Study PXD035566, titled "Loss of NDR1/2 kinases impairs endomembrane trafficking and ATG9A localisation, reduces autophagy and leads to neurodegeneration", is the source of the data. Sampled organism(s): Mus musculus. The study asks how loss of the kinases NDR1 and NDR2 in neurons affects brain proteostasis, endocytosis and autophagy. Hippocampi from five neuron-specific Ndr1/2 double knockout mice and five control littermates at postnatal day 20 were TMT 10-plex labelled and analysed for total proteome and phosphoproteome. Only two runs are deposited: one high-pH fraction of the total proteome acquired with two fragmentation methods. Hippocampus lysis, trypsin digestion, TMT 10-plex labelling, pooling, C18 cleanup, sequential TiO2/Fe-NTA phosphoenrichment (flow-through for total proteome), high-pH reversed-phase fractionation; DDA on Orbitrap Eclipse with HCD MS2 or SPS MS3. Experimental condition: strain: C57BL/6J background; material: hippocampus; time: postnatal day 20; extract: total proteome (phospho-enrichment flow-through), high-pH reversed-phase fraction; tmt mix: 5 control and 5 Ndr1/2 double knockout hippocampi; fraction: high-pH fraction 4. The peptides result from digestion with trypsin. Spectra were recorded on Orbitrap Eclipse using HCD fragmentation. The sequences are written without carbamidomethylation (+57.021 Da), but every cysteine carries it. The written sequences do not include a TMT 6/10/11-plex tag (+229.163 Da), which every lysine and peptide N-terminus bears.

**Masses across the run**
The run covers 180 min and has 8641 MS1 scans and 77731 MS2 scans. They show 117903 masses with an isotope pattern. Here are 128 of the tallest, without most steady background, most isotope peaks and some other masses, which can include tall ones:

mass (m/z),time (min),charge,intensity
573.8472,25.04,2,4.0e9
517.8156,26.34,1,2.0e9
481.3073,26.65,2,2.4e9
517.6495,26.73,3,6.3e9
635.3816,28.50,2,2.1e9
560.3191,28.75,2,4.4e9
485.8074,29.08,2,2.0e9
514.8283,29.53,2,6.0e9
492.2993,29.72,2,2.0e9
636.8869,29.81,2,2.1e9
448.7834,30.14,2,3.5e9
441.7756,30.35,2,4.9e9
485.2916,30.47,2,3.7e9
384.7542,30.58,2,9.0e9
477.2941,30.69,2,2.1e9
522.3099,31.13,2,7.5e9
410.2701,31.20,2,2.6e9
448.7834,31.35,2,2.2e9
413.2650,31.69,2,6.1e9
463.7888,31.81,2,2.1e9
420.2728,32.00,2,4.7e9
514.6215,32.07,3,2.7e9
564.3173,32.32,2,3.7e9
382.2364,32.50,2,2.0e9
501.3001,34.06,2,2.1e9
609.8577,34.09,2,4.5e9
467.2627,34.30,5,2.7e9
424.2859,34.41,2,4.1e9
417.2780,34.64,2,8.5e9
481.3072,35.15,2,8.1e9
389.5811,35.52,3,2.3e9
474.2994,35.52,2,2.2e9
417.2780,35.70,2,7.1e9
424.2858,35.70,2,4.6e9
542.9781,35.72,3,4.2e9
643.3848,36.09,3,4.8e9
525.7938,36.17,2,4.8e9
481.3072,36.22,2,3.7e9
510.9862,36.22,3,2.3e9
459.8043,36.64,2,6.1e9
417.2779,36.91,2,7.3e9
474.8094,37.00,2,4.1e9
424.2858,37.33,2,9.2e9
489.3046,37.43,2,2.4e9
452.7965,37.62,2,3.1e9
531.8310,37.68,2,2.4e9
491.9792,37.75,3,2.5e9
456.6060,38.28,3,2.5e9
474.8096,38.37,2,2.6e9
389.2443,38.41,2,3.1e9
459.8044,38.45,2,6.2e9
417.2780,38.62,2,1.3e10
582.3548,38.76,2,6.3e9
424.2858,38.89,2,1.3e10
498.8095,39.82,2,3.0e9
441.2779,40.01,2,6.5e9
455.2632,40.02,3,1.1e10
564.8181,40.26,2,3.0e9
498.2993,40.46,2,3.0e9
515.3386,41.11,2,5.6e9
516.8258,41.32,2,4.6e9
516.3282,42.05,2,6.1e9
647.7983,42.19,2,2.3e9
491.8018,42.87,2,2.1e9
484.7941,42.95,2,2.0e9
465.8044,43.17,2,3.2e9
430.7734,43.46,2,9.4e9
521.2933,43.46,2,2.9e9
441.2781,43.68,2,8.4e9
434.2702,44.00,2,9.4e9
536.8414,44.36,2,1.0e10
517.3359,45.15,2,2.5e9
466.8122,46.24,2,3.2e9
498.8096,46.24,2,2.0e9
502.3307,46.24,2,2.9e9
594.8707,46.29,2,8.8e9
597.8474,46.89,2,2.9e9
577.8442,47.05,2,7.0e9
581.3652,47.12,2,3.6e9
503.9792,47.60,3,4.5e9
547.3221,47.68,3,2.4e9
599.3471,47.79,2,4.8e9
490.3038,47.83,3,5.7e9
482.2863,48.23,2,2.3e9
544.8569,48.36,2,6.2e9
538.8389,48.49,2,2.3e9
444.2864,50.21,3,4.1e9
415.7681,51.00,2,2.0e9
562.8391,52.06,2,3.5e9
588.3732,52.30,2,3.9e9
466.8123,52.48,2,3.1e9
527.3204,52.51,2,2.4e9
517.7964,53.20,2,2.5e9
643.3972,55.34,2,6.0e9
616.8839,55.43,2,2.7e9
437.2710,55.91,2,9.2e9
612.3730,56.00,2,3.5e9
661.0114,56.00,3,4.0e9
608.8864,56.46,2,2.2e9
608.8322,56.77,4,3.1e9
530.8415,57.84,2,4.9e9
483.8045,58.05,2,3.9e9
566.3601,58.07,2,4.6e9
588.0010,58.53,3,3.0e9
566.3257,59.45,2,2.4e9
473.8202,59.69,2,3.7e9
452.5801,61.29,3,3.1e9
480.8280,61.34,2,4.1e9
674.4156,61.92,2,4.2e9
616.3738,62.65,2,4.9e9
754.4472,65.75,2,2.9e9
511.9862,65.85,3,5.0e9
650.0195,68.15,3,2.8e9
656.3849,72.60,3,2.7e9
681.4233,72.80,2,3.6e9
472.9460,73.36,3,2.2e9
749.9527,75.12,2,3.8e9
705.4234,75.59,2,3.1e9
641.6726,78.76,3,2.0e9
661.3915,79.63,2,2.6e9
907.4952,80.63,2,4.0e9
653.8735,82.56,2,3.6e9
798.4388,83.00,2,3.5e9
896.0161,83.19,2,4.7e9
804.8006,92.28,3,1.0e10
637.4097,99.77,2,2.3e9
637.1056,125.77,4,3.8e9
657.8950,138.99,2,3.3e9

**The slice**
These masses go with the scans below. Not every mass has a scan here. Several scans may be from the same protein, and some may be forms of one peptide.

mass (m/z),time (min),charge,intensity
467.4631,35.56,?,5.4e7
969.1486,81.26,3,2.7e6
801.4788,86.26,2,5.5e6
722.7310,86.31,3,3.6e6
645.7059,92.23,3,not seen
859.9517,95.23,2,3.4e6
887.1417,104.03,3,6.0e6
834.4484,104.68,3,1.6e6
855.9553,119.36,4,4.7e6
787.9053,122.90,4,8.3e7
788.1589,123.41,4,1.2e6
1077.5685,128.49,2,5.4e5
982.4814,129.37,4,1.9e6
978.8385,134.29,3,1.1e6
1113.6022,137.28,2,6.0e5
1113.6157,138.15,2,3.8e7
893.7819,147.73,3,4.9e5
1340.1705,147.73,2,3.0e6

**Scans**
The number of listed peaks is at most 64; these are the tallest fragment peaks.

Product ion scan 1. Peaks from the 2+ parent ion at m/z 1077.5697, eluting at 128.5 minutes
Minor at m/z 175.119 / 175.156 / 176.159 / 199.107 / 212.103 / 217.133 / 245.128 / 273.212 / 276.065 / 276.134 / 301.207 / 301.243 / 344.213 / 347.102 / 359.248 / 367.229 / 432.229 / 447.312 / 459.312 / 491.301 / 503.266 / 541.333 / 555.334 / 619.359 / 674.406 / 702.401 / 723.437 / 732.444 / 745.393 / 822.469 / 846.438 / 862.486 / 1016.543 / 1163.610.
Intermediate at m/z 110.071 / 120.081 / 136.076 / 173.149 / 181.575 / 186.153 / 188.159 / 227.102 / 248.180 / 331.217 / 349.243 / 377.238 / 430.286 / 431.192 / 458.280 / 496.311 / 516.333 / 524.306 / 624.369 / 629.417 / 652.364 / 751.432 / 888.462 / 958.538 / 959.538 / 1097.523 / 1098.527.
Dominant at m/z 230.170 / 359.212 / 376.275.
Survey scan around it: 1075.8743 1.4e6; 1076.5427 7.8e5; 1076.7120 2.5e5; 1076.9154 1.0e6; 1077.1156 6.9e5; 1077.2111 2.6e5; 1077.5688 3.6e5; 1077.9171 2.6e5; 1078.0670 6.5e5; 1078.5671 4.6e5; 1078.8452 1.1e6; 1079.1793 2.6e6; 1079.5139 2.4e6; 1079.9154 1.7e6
Candidates:
* FFQVACDVPELQDK, probability 0.99
Fragment matches: {"y1": 376.275, "y2": 491.301, "y3": 619.359, "y4": 732.444, "y6": 958.538, "b1": 377.238, "b2": 524.306, "b3": 652.364, "b4": 751.432, "b5": 822.469, "b7": 1097.523, "y1-NH3": 359.248, "a1": 349.243, "a2": 496.311, "a3": 624.369, "a4": 723.437, "int. ACD": 347.102, "Imm-F": 120.081, "tag ion": 230.170, "y6 iso1": 959.538, "b7 iso1": 1098.527}

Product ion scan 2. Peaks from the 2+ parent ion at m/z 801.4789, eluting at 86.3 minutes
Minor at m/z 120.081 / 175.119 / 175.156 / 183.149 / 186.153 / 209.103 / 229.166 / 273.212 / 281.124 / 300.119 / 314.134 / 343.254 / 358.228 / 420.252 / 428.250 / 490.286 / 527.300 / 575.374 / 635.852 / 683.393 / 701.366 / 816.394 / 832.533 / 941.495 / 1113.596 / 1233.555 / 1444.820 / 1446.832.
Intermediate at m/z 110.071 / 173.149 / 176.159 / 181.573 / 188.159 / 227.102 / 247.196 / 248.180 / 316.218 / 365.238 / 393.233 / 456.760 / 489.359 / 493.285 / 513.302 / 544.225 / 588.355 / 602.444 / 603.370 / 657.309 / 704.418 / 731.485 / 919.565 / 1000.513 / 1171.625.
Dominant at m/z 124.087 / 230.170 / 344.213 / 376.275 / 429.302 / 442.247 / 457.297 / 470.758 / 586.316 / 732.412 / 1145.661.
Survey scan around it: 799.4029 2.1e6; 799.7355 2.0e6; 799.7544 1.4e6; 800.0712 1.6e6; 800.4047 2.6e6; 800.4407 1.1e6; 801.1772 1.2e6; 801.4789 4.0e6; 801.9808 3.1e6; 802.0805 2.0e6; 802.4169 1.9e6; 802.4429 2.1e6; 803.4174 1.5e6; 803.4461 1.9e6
Candidates:
* NIPESTEILK, probability 0.99
Fragment matches: {"y1": 376.275, "y2": 489.359, "y3": 602.444, "y4": 731.485, "y5": 832.533, "y6": 919.565, "y8": 1145.661, "b1": 344.213, "b2": 457.297, "b4": 683.393, "b7": 1000.513, "b8": 1113.596, "a1": 316.218, "a2": 429.302, "int. PES": 314.134, "int. PESTE": 544.225, "int. PESTEI": 657.309, "tag ion": 230.170}

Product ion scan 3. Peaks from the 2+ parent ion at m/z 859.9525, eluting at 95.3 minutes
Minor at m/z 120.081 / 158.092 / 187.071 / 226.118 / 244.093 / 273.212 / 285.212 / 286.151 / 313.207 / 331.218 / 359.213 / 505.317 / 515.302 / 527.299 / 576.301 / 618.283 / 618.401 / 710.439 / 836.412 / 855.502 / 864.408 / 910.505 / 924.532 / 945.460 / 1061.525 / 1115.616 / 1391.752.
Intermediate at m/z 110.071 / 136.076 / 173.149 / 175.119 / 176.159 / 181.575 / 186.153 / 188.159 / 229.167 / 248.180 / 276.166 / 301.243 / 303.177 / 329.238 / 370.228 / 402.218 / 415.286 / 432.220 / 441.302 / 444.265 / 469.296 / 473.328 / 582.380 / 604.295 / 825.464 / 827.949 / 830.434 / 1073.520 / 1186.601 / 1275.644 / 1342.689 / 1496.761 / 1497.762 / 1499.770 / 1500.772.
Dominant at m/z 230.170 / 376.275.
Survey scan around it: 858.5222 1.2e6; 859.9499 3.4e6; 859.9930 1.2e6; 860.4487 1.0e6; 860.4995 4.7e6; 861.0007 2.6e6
Candidates:
* M[Oxidation]GVIQDVLGEEQR, probability 0.99
Fragment matches: {"y1": 175.119, "y2": 303.177, "y3": 432.220, "y5": 618.283, "y7": 830.434, "y8": 945.460, "y9": 1073.520, "y10": 1186.601, "y12": 1342.689, "y1-NH3": 158.092, "y2-NH3": 286.151, "b2-CH4SO": 370.228, "b3-CH4SO": 469.296, "b4-CH4SO": 582.380, "b5-CH4SO": 710.439, "b6-CH4SO": 825.464, "b7-CH4SO": 924.532, "precursor-CH4SO^2+": 827.949, "tag ion": 230.170}

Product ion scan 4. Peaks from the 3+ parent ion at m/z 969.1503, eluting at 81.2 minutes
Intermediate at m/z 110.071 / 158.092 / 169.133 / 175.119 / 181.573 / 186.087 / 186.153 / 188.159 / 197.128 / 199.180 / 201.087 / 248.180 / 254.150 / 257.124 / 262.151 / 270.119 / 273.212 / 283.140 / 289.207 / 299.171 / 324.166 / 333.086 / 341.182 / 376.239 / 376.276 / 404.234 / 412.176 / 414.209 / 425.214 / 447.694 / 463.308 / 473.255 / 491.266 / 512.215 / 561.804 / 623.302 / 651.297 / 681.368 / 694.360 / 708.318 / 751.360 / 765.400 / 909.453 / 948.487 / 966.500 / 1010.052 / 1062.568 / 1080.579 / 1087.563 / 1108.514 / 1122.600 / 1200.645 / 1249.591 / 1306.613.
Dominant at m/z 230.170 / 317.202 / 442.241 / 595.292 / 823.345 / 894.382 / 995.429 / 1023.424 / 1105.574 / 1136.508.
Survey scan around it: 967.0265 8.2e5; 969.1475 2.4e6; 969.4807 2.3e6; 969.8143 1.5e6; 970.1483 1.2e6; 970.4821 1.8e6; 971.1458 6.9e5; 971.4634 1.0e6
Candidates:
* SSSCGDAELLGQATLPVGSPSRPM[Oxidation]SR, probability 0.99
Fragment matches: {"y1": 175.119, "y2": 262.151, "b1": 317.202, "b2": 404.234, "b3": 491.266, "b4": 651.297, "b5": 708.318, "b6": 823.345, "b7": 894.382, "b8": 1023.424, "b9": 1136.508, "b10": 1249.591, "b11": 1306.613, "y1-NH3": 158.092, "y4-CH4SO": 442.241, "y11-CH4SO": 1122.600, "b3-H2O": 473.255, "a1": 289.207, "a2": 376.239, "a4": 623.302, "a8": 995.429, "a9": 1108.514, "int. PV-CO": 169.133, "int. GQ": 186.087, "int. PV": 197.128, "int. AE": 201.087, "int. PVG": 254.150, "int. GQA": 257.124, "int. LGQ": 299.171, "int. CGD": 333.086, "int. PVGS": 341.182, "tag ion": 230.170}

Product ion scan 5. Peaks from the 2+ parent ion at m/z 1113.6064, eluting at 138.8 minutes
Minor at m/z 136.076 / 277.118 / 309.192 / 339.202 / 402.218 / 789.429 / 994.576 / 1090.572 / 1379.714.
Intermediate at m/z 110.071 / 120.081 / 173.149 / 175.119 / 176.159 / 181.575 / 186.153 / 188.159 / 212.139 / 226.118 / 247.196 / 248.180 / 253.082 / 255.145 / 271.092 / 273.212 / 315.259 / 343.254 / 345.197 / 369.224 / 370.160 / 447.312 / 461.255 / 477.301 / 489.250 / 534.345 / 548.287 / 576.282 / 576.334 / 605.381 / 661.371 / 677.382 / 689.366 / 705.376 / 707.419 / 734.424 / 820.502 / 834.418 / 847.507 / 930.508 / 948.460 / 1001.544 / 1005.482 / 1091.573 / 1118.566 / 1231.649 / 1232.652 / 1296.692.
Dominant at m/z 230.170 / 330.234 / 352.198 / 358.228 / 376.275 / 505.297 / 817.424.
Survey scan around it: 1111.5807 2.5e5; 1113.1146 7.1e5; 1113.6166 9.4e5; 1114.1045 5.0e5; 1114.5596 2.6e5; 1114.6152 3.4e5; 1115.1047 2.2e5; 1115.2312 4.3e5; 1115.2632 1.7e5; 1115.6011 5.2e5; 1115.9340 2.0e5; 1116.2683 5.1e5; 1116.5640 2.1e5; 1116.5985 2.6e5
Candidates:
* DGSSIQIAFEEIPQLPPR, probability 0.98
Fragment matches: {"y1": 175.119, "y3": 369.224, "y6": 707.419, "y7": 820.502, "y11": 1296.692, "b1": 345.197, "b2": 402.218, "b3": 489.250, "b4": 576.282, "b5": 689.366, "b6": 817.424, "b7": 930.508, "b8": 1001.544, "y2-NH3": 255.145, "y3-NH3": 352.198, "a3": 461.255, "a4": 548.287, "a5": 661.371, "a6": 789.429, "int. IPQ": 339.202, "Imm-F": 120.081, "tag ion": 230.170}
Another precursor seems to contribute: QFAEENGLLFLEASAK (2+, m/z 1113.11): y1 376.275, y2 447.312, b2 505.297, y3 534.345, b3 576.334, y4 605.381, b4 705.376, y5 734.424, b5 834.418, y6 847.507, b6 948.460, y7 994.576, b7 1005.482, b8 1118.566, b9 1231.649

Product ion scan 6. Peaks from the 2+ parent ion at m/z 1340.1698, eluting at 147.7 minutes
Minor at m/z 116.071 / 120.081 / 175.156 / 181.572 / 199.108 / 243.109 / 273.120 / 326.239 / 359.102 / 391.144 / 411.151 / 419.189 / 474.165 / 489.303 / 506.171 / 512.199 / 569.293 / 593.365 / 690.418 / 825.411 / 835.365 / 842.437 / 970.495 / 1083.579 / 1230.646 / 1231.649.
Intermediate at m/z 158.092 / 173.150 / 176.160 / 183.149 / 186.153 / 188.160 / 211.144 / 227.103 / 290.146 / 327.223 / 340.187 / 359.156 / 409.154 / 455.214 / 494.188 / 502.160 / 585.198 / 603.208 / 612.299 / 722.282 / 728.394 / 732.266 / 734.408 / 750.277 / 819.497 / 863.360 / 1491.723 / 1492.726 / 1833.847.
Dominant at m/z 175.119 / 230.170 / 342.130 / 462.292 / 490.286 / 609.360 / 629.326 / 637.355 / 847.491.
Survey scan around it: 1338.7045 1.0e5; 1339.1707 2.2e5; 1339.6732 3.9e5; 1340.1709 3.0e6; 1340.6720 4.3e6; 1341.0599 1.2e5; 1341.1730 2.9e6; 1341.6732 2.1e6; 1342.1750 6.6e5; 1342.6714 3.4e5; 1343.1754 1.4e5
Candidates:
* PYFPIPEDCTFIQNVPLEDR, probability 0.99
Fragment matches: {"y1": 175.119, "y2": 290.146, "y3": 419.189, "y5": 629.326, "y6": 728.394, "y7": 842.437, "y8": 970.495, "y9": 1083.579, "y10": 1230.646, "y12": 1491.723, "b1": 327.223, "b2": 490.286, "b3": 637.355, "b4": 734.408, "b5": 847.491, "y1-NH3": 158.092, "y2-NH3": 273.120, "y5-NH3": 612.299, "y7-NH3": 825.411, "a2": 462.292, "a3": 609.360, "a5": 819.497, "int. PI-CO": 183.149, "int. PE-CO": 199.108, "int. PI": 211.144, "int. PE": 227.103, "int. QN": 243.109, "int. IPE": 340.187, "int. PED": 342.130, "int. CTF-H2O": 391.144, "int. CTF": 409.154, "int. IPED": 455.214, "int. PEDC": 502.160, "int. PEDCT": 603.208, "int. PEDCTF": 750.277, "Imm-F": 120.081, "tag ion": 230.170, "y10 iso1": 1231.649, "y12 iso1": 1492.726}

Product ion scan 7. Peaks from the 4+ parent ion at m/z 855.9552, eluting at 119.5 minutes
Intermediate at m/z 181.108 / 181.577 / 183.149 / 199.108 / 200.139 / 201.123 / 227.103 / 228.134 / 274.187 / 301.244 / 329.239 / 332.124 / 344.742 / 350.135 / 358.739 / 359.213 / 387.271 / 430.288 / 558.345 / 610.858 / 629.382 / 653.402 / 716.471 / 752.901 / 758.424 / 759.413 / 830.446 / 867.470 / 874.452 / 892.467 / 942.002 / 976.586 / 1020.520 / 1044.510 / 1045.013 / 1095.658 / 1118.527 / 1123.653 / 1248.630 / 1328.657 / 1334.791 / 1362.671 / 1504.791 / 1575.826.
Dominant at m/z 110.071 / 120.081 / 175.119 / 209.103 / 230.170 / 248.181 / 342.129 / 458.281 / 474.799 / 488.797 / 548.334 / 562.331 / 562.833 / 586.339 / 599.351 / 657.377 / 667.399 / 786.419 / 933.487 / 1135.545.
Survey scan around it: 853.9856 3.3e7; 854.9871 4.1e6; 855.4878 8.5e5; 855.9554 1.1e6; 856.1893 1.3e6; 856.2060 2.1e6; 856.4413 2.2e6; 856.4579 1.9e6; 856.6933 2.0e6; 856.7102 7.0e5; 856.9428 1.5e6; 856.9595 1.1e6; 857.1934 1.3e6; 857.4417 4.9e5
Candidates:
* EKPYFPIPEDCTFIQNVPLEDRVR, probability 0.90
Fragment matches: {"y1": 175.119, "y2": 274.187, "y3": 430.288, "y17^2+": 1044.510, "b1": 359.213, "b2": 716.471, "b2^2+": 358.739, "b4": 976.586, "b4^2+": 488.797, "b5": 1123.653, "b5^2+": 562.331, "b6^2+": 610.858, "b7^2+": 667.399, "y7-NH3": 867.470, "a5": 1095.658, "int. PED": 342.129, "Imm-F": 120.081, "tag ion": 230.170, "b5^2+ iso1": 562.833}

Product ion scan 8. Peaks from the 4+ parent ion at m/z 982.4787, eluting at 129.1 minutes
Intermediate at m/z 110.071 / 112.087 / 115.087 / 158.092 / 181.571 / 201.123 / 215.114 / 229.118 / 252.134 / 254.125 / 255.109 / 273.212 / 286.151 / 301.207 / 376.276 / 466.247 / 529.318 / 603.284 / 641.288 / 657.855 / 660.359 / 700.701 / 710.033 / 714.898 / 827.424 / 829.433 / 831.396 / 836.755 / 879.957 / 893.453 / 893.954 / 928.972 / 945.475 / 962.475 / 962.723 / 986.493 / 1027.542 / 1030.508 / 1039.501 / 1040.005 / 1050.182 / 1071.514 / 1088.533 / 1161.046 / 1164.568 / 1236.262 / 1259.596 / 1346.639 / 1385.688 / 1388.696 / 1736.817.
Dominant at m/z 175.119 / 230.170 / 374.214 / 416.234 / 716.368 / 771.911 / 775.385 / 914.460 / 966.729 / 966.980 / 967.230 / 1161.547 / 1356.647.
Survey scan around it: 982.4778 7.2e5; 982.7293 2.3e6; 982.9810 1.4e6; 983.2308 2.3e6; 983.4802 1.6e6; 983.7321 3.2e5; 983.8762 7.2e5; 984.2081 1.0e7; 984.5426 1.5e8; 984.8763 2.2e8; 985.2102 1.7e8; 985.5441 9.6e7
Candidates:
* ADLMDRLQAALDNEAGGRPAM[Oxidation]EPGNGSLDLGGDAAGR, probability 0.99
Fragment matches: {"y1": 175.119, "y4": 374.214, "y7": 603.284, "y8": 716.368, "y9": 831.396, "y12": 1088.533, "y14": 1259.596, "y15": 1356.647, "b1": 301.207, "b2": 416.234, "b3": 529.318, "b4": 660.359, "b5": 775.385, "b6^2+": 466.247, "b10^2+": 657.855, "b12^2+": 771.911, "b14^2+": 893.453, "b15^2+": 928.972, "y1-NH3": 158.092, "y2-NH3": 215.114, "y3-NH3": 286.151, "y19-CH4SO": 1736.817, "b6-NH3": 914.460, "b7-NH3": 1027.542, "a1": 273.212, "int. SL": 201.123, "int. DL": 229.118, "Imm-R-NH3": 112.087, "tag ion": 230.170, "b14^2+ iso1": 893.954}

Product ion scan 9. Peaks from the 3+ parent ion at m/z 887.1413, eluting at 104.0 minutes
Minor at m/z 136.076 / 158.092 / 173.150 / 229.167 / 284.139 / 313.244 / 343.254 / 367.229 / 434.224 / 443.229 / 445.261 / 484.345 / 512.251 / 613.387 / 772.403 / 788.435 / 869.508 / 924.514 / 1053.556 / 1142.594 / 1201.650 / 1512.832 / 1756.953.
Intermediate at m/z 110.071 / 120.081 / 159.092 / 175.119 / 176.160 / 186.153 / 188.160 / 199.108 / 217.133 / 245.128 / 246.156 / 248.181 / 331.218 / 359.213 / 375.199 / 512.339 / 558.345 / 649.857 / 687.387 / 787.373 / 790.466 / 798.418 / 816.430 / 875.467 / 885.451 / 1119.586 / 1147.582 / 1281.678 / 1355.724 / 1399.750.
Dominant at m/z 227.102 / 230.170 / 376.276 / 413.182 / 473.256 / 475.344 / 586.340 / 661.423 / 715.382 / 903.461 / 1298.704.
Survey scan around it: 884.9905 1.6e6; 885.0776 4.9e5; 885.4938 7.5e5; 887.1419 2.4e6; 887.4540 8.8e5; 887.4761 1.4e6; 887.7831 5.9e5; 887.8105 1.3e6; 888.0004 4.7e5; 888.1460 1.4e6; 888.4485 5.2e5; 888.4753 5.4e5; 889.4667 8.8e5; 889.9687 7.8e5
Candidates:
* ENLETSPFITPGKPWEEAR, probability 0.99
Fragment matches: {"y1": 175.119, "y2": 246.156, "y3": 375.199, "y6": 787.373, "y8": 1201.650, "y9": 1298.704, "y9^2+": 649.857, "y10": 1399.750, "y11": 1512.832, "y13": 1756.953, "b1": 359.213, "b2": 473.256, "b3": 586.340, "b4": 715.382, "b5": 816.430, "b6": 903.461, "b8": 1147.582, "y1-NH3": 158.092, "y9-NH3": 1281.678, "y18-NH3^2+": 1142.594, "b5-H2O": 798.418, "b6-H2O": 885.451, "a1": 331.218, "a2": 445.261, "a3": 558.345, "a4": 687.387, "a5": 788.435, "a6": 875.467, "a8": 1119.586, "int. TP": 199.108, "int. PF-CO": 217.133, "int. PF": 245.128, "int. PW": 284.139, "int. PWE": 413.182, "int. PGK": 512.339, "int. TPGK": 613.387, "int. PGKPWE": 924.514, "Imm-F": 120.081, "Imm-W": 159.092, "tag ion": 230.170}

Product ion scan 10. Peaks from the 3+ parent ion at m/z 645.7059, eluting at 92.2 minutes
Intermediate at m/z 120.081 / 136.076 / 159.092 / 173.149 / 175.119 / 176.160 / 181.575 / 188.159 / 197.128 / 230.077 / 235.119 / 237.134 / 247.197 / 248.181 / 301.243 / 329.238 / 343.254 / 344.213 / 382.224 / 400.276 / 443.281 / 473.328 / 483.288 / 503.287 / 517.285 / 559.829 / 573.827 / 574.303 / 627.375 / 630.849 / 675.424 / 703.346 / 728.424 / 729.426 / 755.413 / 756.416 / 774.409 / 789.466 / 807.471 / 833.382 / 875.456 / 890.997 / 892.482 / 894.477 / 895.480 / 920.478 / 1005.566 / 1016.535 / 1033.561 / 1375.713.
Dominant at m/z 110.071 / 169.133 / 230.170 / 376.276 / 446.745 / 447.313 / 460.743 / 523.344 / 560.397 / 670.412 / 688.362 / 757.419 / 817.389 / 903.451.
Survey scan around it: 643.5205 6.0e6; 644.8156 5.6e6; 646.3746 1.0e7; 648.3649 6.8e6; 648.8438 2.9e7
Candidates:
* NRYQELINDIAK, probability 0.99
Fragment matches: {"y1": 376.276, "y2": 447.313, "y3": 560.397, "y4": 675.424, "y5": 789.466, "b1": 344.213, "b5": 920.478, "b5^2+": 460.743, "b6": 1033.561, "b6^2+": 517.285, "b7^2+": 573.827, "b8^2+": 630.849, "b9": 1375.713, "b9^2+": 688.362, "b2-NH3": 483.288, "b4-NH3": 774.409, "b5-NH3": 903.451, "b6-NH3": 1016.535, "a5": 892.482, "a6": 1005.566, "Imm-Y": 136.076, "tag ion": 230.170}

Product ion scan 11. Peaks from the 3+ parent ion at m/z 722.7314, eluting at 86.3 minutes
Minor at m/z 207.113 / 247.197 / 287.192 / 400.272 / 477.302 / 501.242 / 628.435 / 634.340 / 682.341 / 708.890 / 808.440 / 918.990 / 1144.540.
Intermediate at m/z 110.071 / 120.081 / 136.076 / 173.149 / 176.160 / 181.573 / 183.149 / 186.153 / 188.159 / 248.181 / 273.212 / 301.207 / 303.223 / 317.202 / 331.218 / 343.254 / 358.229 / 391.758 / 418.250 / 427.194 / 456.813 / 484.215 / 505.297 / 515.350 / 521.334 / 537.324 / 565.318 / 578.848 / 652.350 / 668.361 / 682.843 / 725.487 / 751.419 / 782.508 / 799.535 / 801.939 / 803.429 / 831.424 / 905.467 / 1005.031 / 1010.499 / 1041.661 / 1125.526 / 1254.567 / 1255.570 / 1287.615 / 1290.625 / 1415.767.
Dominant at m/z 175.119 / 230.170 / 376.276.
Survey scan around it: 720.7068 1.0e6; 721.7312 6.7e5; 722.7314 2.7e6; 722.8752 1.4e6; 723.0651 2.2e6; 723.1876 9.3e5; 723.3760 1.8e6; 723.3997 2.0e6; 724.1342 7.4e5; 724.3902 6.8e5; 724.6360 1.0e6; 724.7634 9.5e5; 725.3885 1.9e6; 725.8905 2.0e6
Candidates:
* TSFSVGSDDELGPIRK, probability 0.99
Fragment matches: {"y1": 376.276, "y5": 799.535, "y5^2+": 400.272, "y6^2+": 456.813, "y7": 1041.661, "y7^2+": 521.334, "y8^2+": 578.848, "y11": 1415.767, "b1": 331.218, "b2": 418.250, "b3": 565.318, "b4": 652.350, "b5": 751.419, "b6": 808.440, "b8": 1010.499, "b9": 1125.526, "b10": 1254.567, "y2-NH3": 515.350, "y3-NH3": 628.435, "y4-NH3": 725.487, "y5-NH3": 782.508, "y5-NH3^2+": 391.758, "b4-H2O": 634.340, "a1": 303.223, "a3": 537.324, "Imm-F": 120.081, "tag ion": 230.170, "b10 iso1": 1255.570}

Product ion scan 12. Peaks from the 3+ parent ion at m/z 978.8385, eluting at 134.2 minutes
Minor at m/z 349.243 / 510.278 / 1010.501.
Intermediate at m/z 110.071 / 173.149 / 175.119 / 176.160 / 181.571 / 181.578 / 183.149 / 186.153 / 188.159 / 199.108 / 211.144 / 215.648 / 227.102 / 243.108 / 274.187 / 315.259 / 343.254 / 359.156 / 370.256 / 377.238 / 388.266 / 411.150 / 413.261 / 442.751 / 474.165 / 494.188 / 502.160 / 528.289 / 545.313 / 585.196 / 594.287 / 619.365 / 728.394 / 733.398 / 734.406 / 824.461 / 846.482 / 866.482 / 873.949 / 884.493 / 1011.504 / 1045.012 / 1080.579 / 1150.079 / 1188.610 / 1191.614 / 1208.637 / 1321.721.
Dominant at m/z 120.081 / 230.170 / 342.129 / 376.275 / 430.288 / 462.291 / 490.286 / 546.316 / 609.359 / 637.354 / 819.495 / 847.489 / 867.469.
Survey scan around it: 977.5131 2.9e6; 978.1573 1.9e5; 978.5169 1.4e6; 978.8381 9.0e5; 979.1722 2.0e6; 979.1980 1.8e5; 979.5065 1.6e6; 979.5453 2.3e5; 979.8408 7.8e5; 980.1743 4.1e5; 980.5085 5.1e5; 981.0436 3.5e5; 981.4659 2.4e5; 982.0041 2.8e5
Compared with scan 6, this peptide measures about 255.17 Da heavier. Recurring here: scan 6's b2, b3, b4, b5 and y1. Moved by the same mass: that scan's y2 to 545.313 (y4 here), y5 to 884.493 (y7 here).
Candidates:
* PYFPIPEDCTFIQNVPLEDRVR, probability 0.90
Fragment matches: {"y1": 175.119, "y2": 274.187, "y3": 430.288, "y3^2+": 215.648, "y4": 545.313, "y7": 884.493, "y7^2+": 442.751, "y14^2+": 873.949, "b2": 490.286, "b3": 637.354, "b4": 734.406, "b5": 847.489, "b8": 1188.610, "y3-NH3": 413.261, "y4-NH3": 528.289, "y7-H2O": 866.482, "y7-NH3": 867.469, "y9-NH3": 1080.579, "y10-NH3": 1208.637, "y11-NH3": 1321.721, "a2": 462.291, "a3": 609.359, "a5": 819.495, "int. PI-CO": 183.149, "int. PE-CO": 199.108, "int. PI": 211.144, "int. PE": 227.102, "int. QN": 243.108, "int. PED": 342.129, "int. PEDC": 502.160, "Imm-F": 120.081, "tag ion": 230.170}

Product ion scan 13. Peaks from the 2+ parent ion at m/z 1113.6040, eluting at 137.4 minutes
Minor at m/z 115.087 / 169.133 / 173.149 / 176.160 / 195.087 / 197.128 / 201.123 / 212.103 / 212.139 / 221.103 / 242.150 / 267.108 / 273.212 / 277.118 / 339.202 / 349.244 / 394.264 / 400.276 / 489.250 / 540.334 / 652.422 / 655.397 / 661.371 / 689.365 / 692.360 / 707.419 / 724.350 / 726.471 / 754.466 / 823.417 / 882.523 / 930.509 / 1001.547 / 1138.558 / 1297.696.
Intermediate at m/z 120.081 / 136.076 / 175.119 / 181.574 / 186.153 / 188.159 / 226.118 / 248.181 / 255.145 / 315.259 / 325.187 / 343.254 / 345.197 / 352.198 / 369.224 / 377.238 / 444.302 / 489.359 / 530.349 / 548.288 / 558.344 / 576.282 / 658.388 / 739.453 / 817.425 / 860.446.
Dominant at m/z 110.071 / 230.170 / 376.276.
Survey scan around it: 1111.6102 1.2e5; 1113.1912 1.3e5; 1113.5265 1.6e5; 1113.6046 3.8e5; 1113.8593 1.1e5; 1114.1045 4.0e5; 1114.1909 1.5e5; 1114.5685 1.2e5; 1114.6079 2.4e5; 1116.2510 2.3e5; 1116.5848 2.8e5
Same precursor as scan 5. The peaks in common include that scan's b4, b5, b6, b7, b8, y1, y3 and y6.
Candidates:
* DGSSIQIAFEEIPQLPPR, probability 0.95
Fragment matches: {"y1": 175.119, "y3": 369.224, "y6": 707.419, "b1": 345.197, "b3": 489.250, "b4": 576.282, "b5": 689.365, "b6": 817.425, "b7": 930.509, "b8": 1001.547, "y2-NH3": 255.145, "y3-NH3": 352.198, "a4": 548.288, "a5": 661.371, "Imm-F": 120.081, "tag ion": 230.170}
Another precursor seems to contribute: LTNPVQLDDFDSYIK (2+, m/z 1113.61): y1 376.276, b2 444.302, y2 489.359, b3 558.344, y3 652.422, b4 655.397, y4 739.453, b5 754.466, b6 882.523

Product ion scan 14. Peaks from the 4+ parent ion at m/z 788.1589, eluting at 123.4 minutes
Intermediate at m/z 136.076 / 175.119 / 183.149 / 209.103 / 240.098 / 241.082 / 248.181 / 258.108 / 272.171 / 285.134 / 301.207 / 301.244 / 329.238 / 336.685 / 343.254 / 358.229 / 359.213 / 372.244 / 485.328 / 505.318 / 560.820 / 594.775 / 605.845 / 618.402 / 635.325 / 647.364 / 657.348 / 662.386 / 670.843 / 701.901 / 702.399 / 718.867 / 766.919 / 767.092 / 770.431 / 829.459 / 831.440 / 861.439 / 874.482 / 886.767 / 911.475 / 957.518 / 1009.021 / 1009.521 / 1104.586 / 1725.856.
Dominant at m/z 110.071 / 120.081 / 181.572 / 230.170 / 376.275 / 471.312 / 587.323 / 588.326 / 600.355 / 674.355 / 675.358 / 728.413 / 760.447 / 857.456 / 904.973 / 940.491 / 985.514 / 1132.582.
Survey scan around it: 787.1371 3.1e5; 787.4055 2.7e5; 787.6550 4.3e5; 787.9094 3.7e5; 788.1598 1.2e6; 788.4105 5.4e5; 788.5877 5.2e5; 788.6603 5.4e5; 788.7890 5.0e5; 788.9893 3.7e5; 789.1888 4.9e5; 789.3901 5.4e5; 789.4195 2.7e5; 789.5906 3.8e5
Candidates:
* QLEQEQFHAFEEMIQRQELEK selected as M+1, probability 0.99
Fragment matches: {"y1": 376.275, "y2": 505.318, "y3": 618.402, "y9^2+": 702.399, "y10^2+": 766.919, "y11^2+": 831.440, "y12^2+": 904.973, "y13^2+": 940.491, "y14^2+": 1009.021, "b1": 358.229, "b2": 471.312, "b3": 600.355, "b4": 728.413, "b5": 857.456, "b6": 985.514, "b7": 1132.582, "b8^2+": 635.325, "b9^2+": 670.843, "a5": 829.459, "a6": 957.518, "a7": 1104.586, "int. HA": 209.103, "int. EQ-H2O": 240.098, "int. EQ": 258.108, "int. FH": 285.134, "Imm-H": 110.071, "Imm-F": 120.081, "tag ion": 230.170, "y14^2+ iso1": 1009.521}

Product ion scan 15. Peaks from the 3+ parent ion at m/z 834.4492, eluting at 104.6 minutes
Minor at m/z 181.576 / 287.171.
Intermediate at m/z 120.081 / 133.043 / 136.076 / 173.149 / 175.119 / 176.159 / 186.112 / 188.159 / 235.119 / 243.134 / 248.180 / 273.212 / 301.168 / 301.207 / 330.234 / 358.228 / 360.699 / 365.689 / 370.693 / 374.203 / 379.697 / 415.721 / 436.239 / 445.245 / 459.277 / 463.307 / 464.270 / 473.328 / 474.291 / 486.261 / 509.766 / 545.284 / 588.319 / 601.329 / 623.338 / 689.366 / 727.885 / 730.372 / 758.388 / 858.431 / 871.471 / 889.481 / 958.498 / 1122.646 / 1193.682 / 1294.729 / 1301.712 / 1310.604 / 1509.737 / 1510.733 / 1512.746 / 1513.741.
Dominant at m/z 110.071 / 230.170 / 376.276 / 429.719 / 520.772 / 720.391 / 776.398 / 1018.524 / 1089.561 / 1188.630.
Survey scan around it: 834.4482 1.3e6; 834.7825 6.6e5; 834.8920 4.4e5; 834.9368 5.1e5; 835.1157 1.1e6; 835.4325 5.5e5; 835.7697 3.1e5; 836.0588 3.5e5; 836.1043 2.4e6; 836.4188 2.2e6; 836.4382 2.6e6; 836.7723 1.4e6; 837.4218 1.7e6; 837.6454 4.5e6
Candidates:
* QTETSLEAVLLETHPCSK, probability 0.99
Fragment matches: {"y1": 376.276, "y2": 463.307, "y3": 623.338, "y4": 720.391, "y4^2+": 360.699, "y6": 958.498, "b1": 358.228, "b2": 459.277, "b3": 588.319, "b4": 689.366, "b5": 776.398, "b6": 889.481, "b7": 1018.524, "b8": 1089.561, "b9": 1188.630, "b10": 1301.712, "b5-H2O": 758.388, "b6-H2O": 871.471, "a1": 330.234, "int. HP": 235.119, "int. LE": 243.134, "Imm-H": 110.071, "Imm-C(cam)": 133.043, "tag ion": 230.170}

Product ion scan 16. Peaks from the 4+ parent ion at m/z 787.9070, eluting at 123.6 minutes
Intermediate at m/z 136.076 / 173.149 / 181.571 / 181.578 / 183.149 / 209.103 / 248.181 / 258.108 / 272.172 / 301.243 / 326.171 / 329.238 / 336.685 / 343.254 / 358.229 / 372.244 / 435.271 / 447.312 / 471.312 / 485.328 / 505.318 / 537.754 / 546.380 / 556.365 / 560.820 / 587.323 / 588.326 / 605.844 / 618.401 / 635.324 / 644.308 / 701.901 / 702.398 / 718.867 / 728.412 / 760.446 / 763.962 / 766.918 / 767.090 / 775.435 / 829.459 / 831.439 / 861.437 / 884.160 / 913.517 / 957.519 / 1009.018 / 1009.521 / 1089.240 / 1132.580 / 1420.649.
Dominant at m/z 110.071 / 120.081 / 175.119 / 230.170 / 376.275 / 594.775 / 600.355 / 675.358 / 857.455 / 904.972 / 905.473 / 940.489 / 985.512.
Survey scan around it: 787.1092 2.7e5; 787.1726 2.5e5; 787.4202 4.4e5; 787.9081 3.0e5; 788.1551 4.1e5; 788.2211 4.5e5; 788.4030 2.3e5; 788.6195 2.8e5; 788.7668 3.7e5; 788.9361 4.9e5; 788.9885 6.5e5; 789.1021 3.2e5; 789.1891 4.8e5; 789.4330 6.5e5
Candidates:
* QLEQEQFHAFEEMIQRQELEK, probability 0.99
Fragment matches: {"y1": 376.275, "y2": 505.318, "y3": 618.401, "y9^2+": 702.398, "y10^2+": 766.918, "y11^2+": 831.439, "y12^2+": 904.972, "y13^2+": 940.489, "y14^2+": 1009.018, "b1": 358.229, "b2": 471.312, "b3": 600.355, "b4": 728.412, "b5": 857.455, "b6": 985.512, "b7": 1132.580, "b8^2+": 635.324, "a5": 829.459, "a6": 957.519, "Imm-H": 110.071, "Imm-F": 120.081, "tag ion": 230.170, "y12^2+ iso1": 905.473, "y14^2+ iso1": 1009.521}

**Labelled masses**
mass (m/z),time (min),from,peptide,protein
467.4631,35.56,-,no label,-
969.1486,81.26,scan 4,SSSCGDAELLGQATLPVGSPSRPM[Oxidation]SR,C2cd2l
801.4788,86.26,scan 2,NIPESTEILK,Psmg1
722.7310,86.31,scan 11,TSFSVGSDDELGPIRK,Arhgap35
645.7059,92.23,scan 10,NRYQELINDIAK,Iqgap1
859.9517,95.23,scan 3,M[Oxidation]GVIQDVLGEEQR,Arhgap35
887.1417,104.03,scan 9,ENLETSPFITPGKPWEEAR,Arhgap35
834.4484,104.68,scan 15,QTETSLEAVLLETHPCSK,Psmg1
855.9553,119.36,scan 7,EKPYFPIPEDCTFIQNVPLEDRVR,Hnrnpu
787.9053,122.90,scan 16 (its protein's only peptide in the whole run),QLEQEQFHAFEEMIQRQELEK,Stambp (rests on one peptide)
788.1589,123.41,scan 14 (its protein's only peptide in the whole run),QLEQEQFHAFEEMIQRQELEK selected as M+1,Stambp (rests on one peptide)
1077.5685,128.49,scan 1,FFQVACDVPELQDK,Iqgap1
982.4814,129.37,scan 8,ADLMDRLQAALDNEAGGRPAM[Oxidation]EPGNGSLDLGGDAAGR,Hnrnpu
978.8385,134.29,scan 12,PYFPIPEDCTFIQNVPLEDRVR,Hnrnpu
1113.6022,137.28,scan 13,DGSSIQIAFEEIPQLPPR,C2cd2l
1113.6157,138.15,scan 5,DGSSIQIAFEEIPQLPPR,C2cd2l
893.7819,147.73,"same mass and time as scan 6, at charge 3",PYFPIPEDCTFIQNVPLEDR,Hnrnpu
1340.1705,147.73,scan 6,PYFPIPEDCTFIQNVPLEDR,Hnrnpu

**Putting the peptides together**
- Scans 1 and 10: 2 peptides of Ras GTPase-activating-like protein IQGAP1 (Iqgap1, Q9JKF1). These scans cover residues 1265-1278 and 1476-1487 of its 1657 residues.
- Scans 2 and 15: 2 peptides of Proteasome assembly chaperone 1 (Psmg1, Q9JK23). These scans cover residues 54-71 and 266-275 of its 289 residues.
- Scans 3, 9 and 11: 3 peptides of Rho GTPase-activating protein 35 (Arhgap35, Q91YM2). These scans cover residues 438-456, 517-529 and 1173-1188 of its 1499 residues.
- Scans 4, 5 and 13: 2 peptides of Phospholipid transfer protein C2CD2L (C2cd2l, Q80X80). These scans cover residues 117-134 and 356-381 of its 706 residues.
- Scans 6, 7, 8 and 12: 4 peptides of Heterogeneous nuclear ribonucleoprotein U (Hnrnpu, Q8VEK3). These scans cover residues 32-68 and 439-462 of its 800 residues.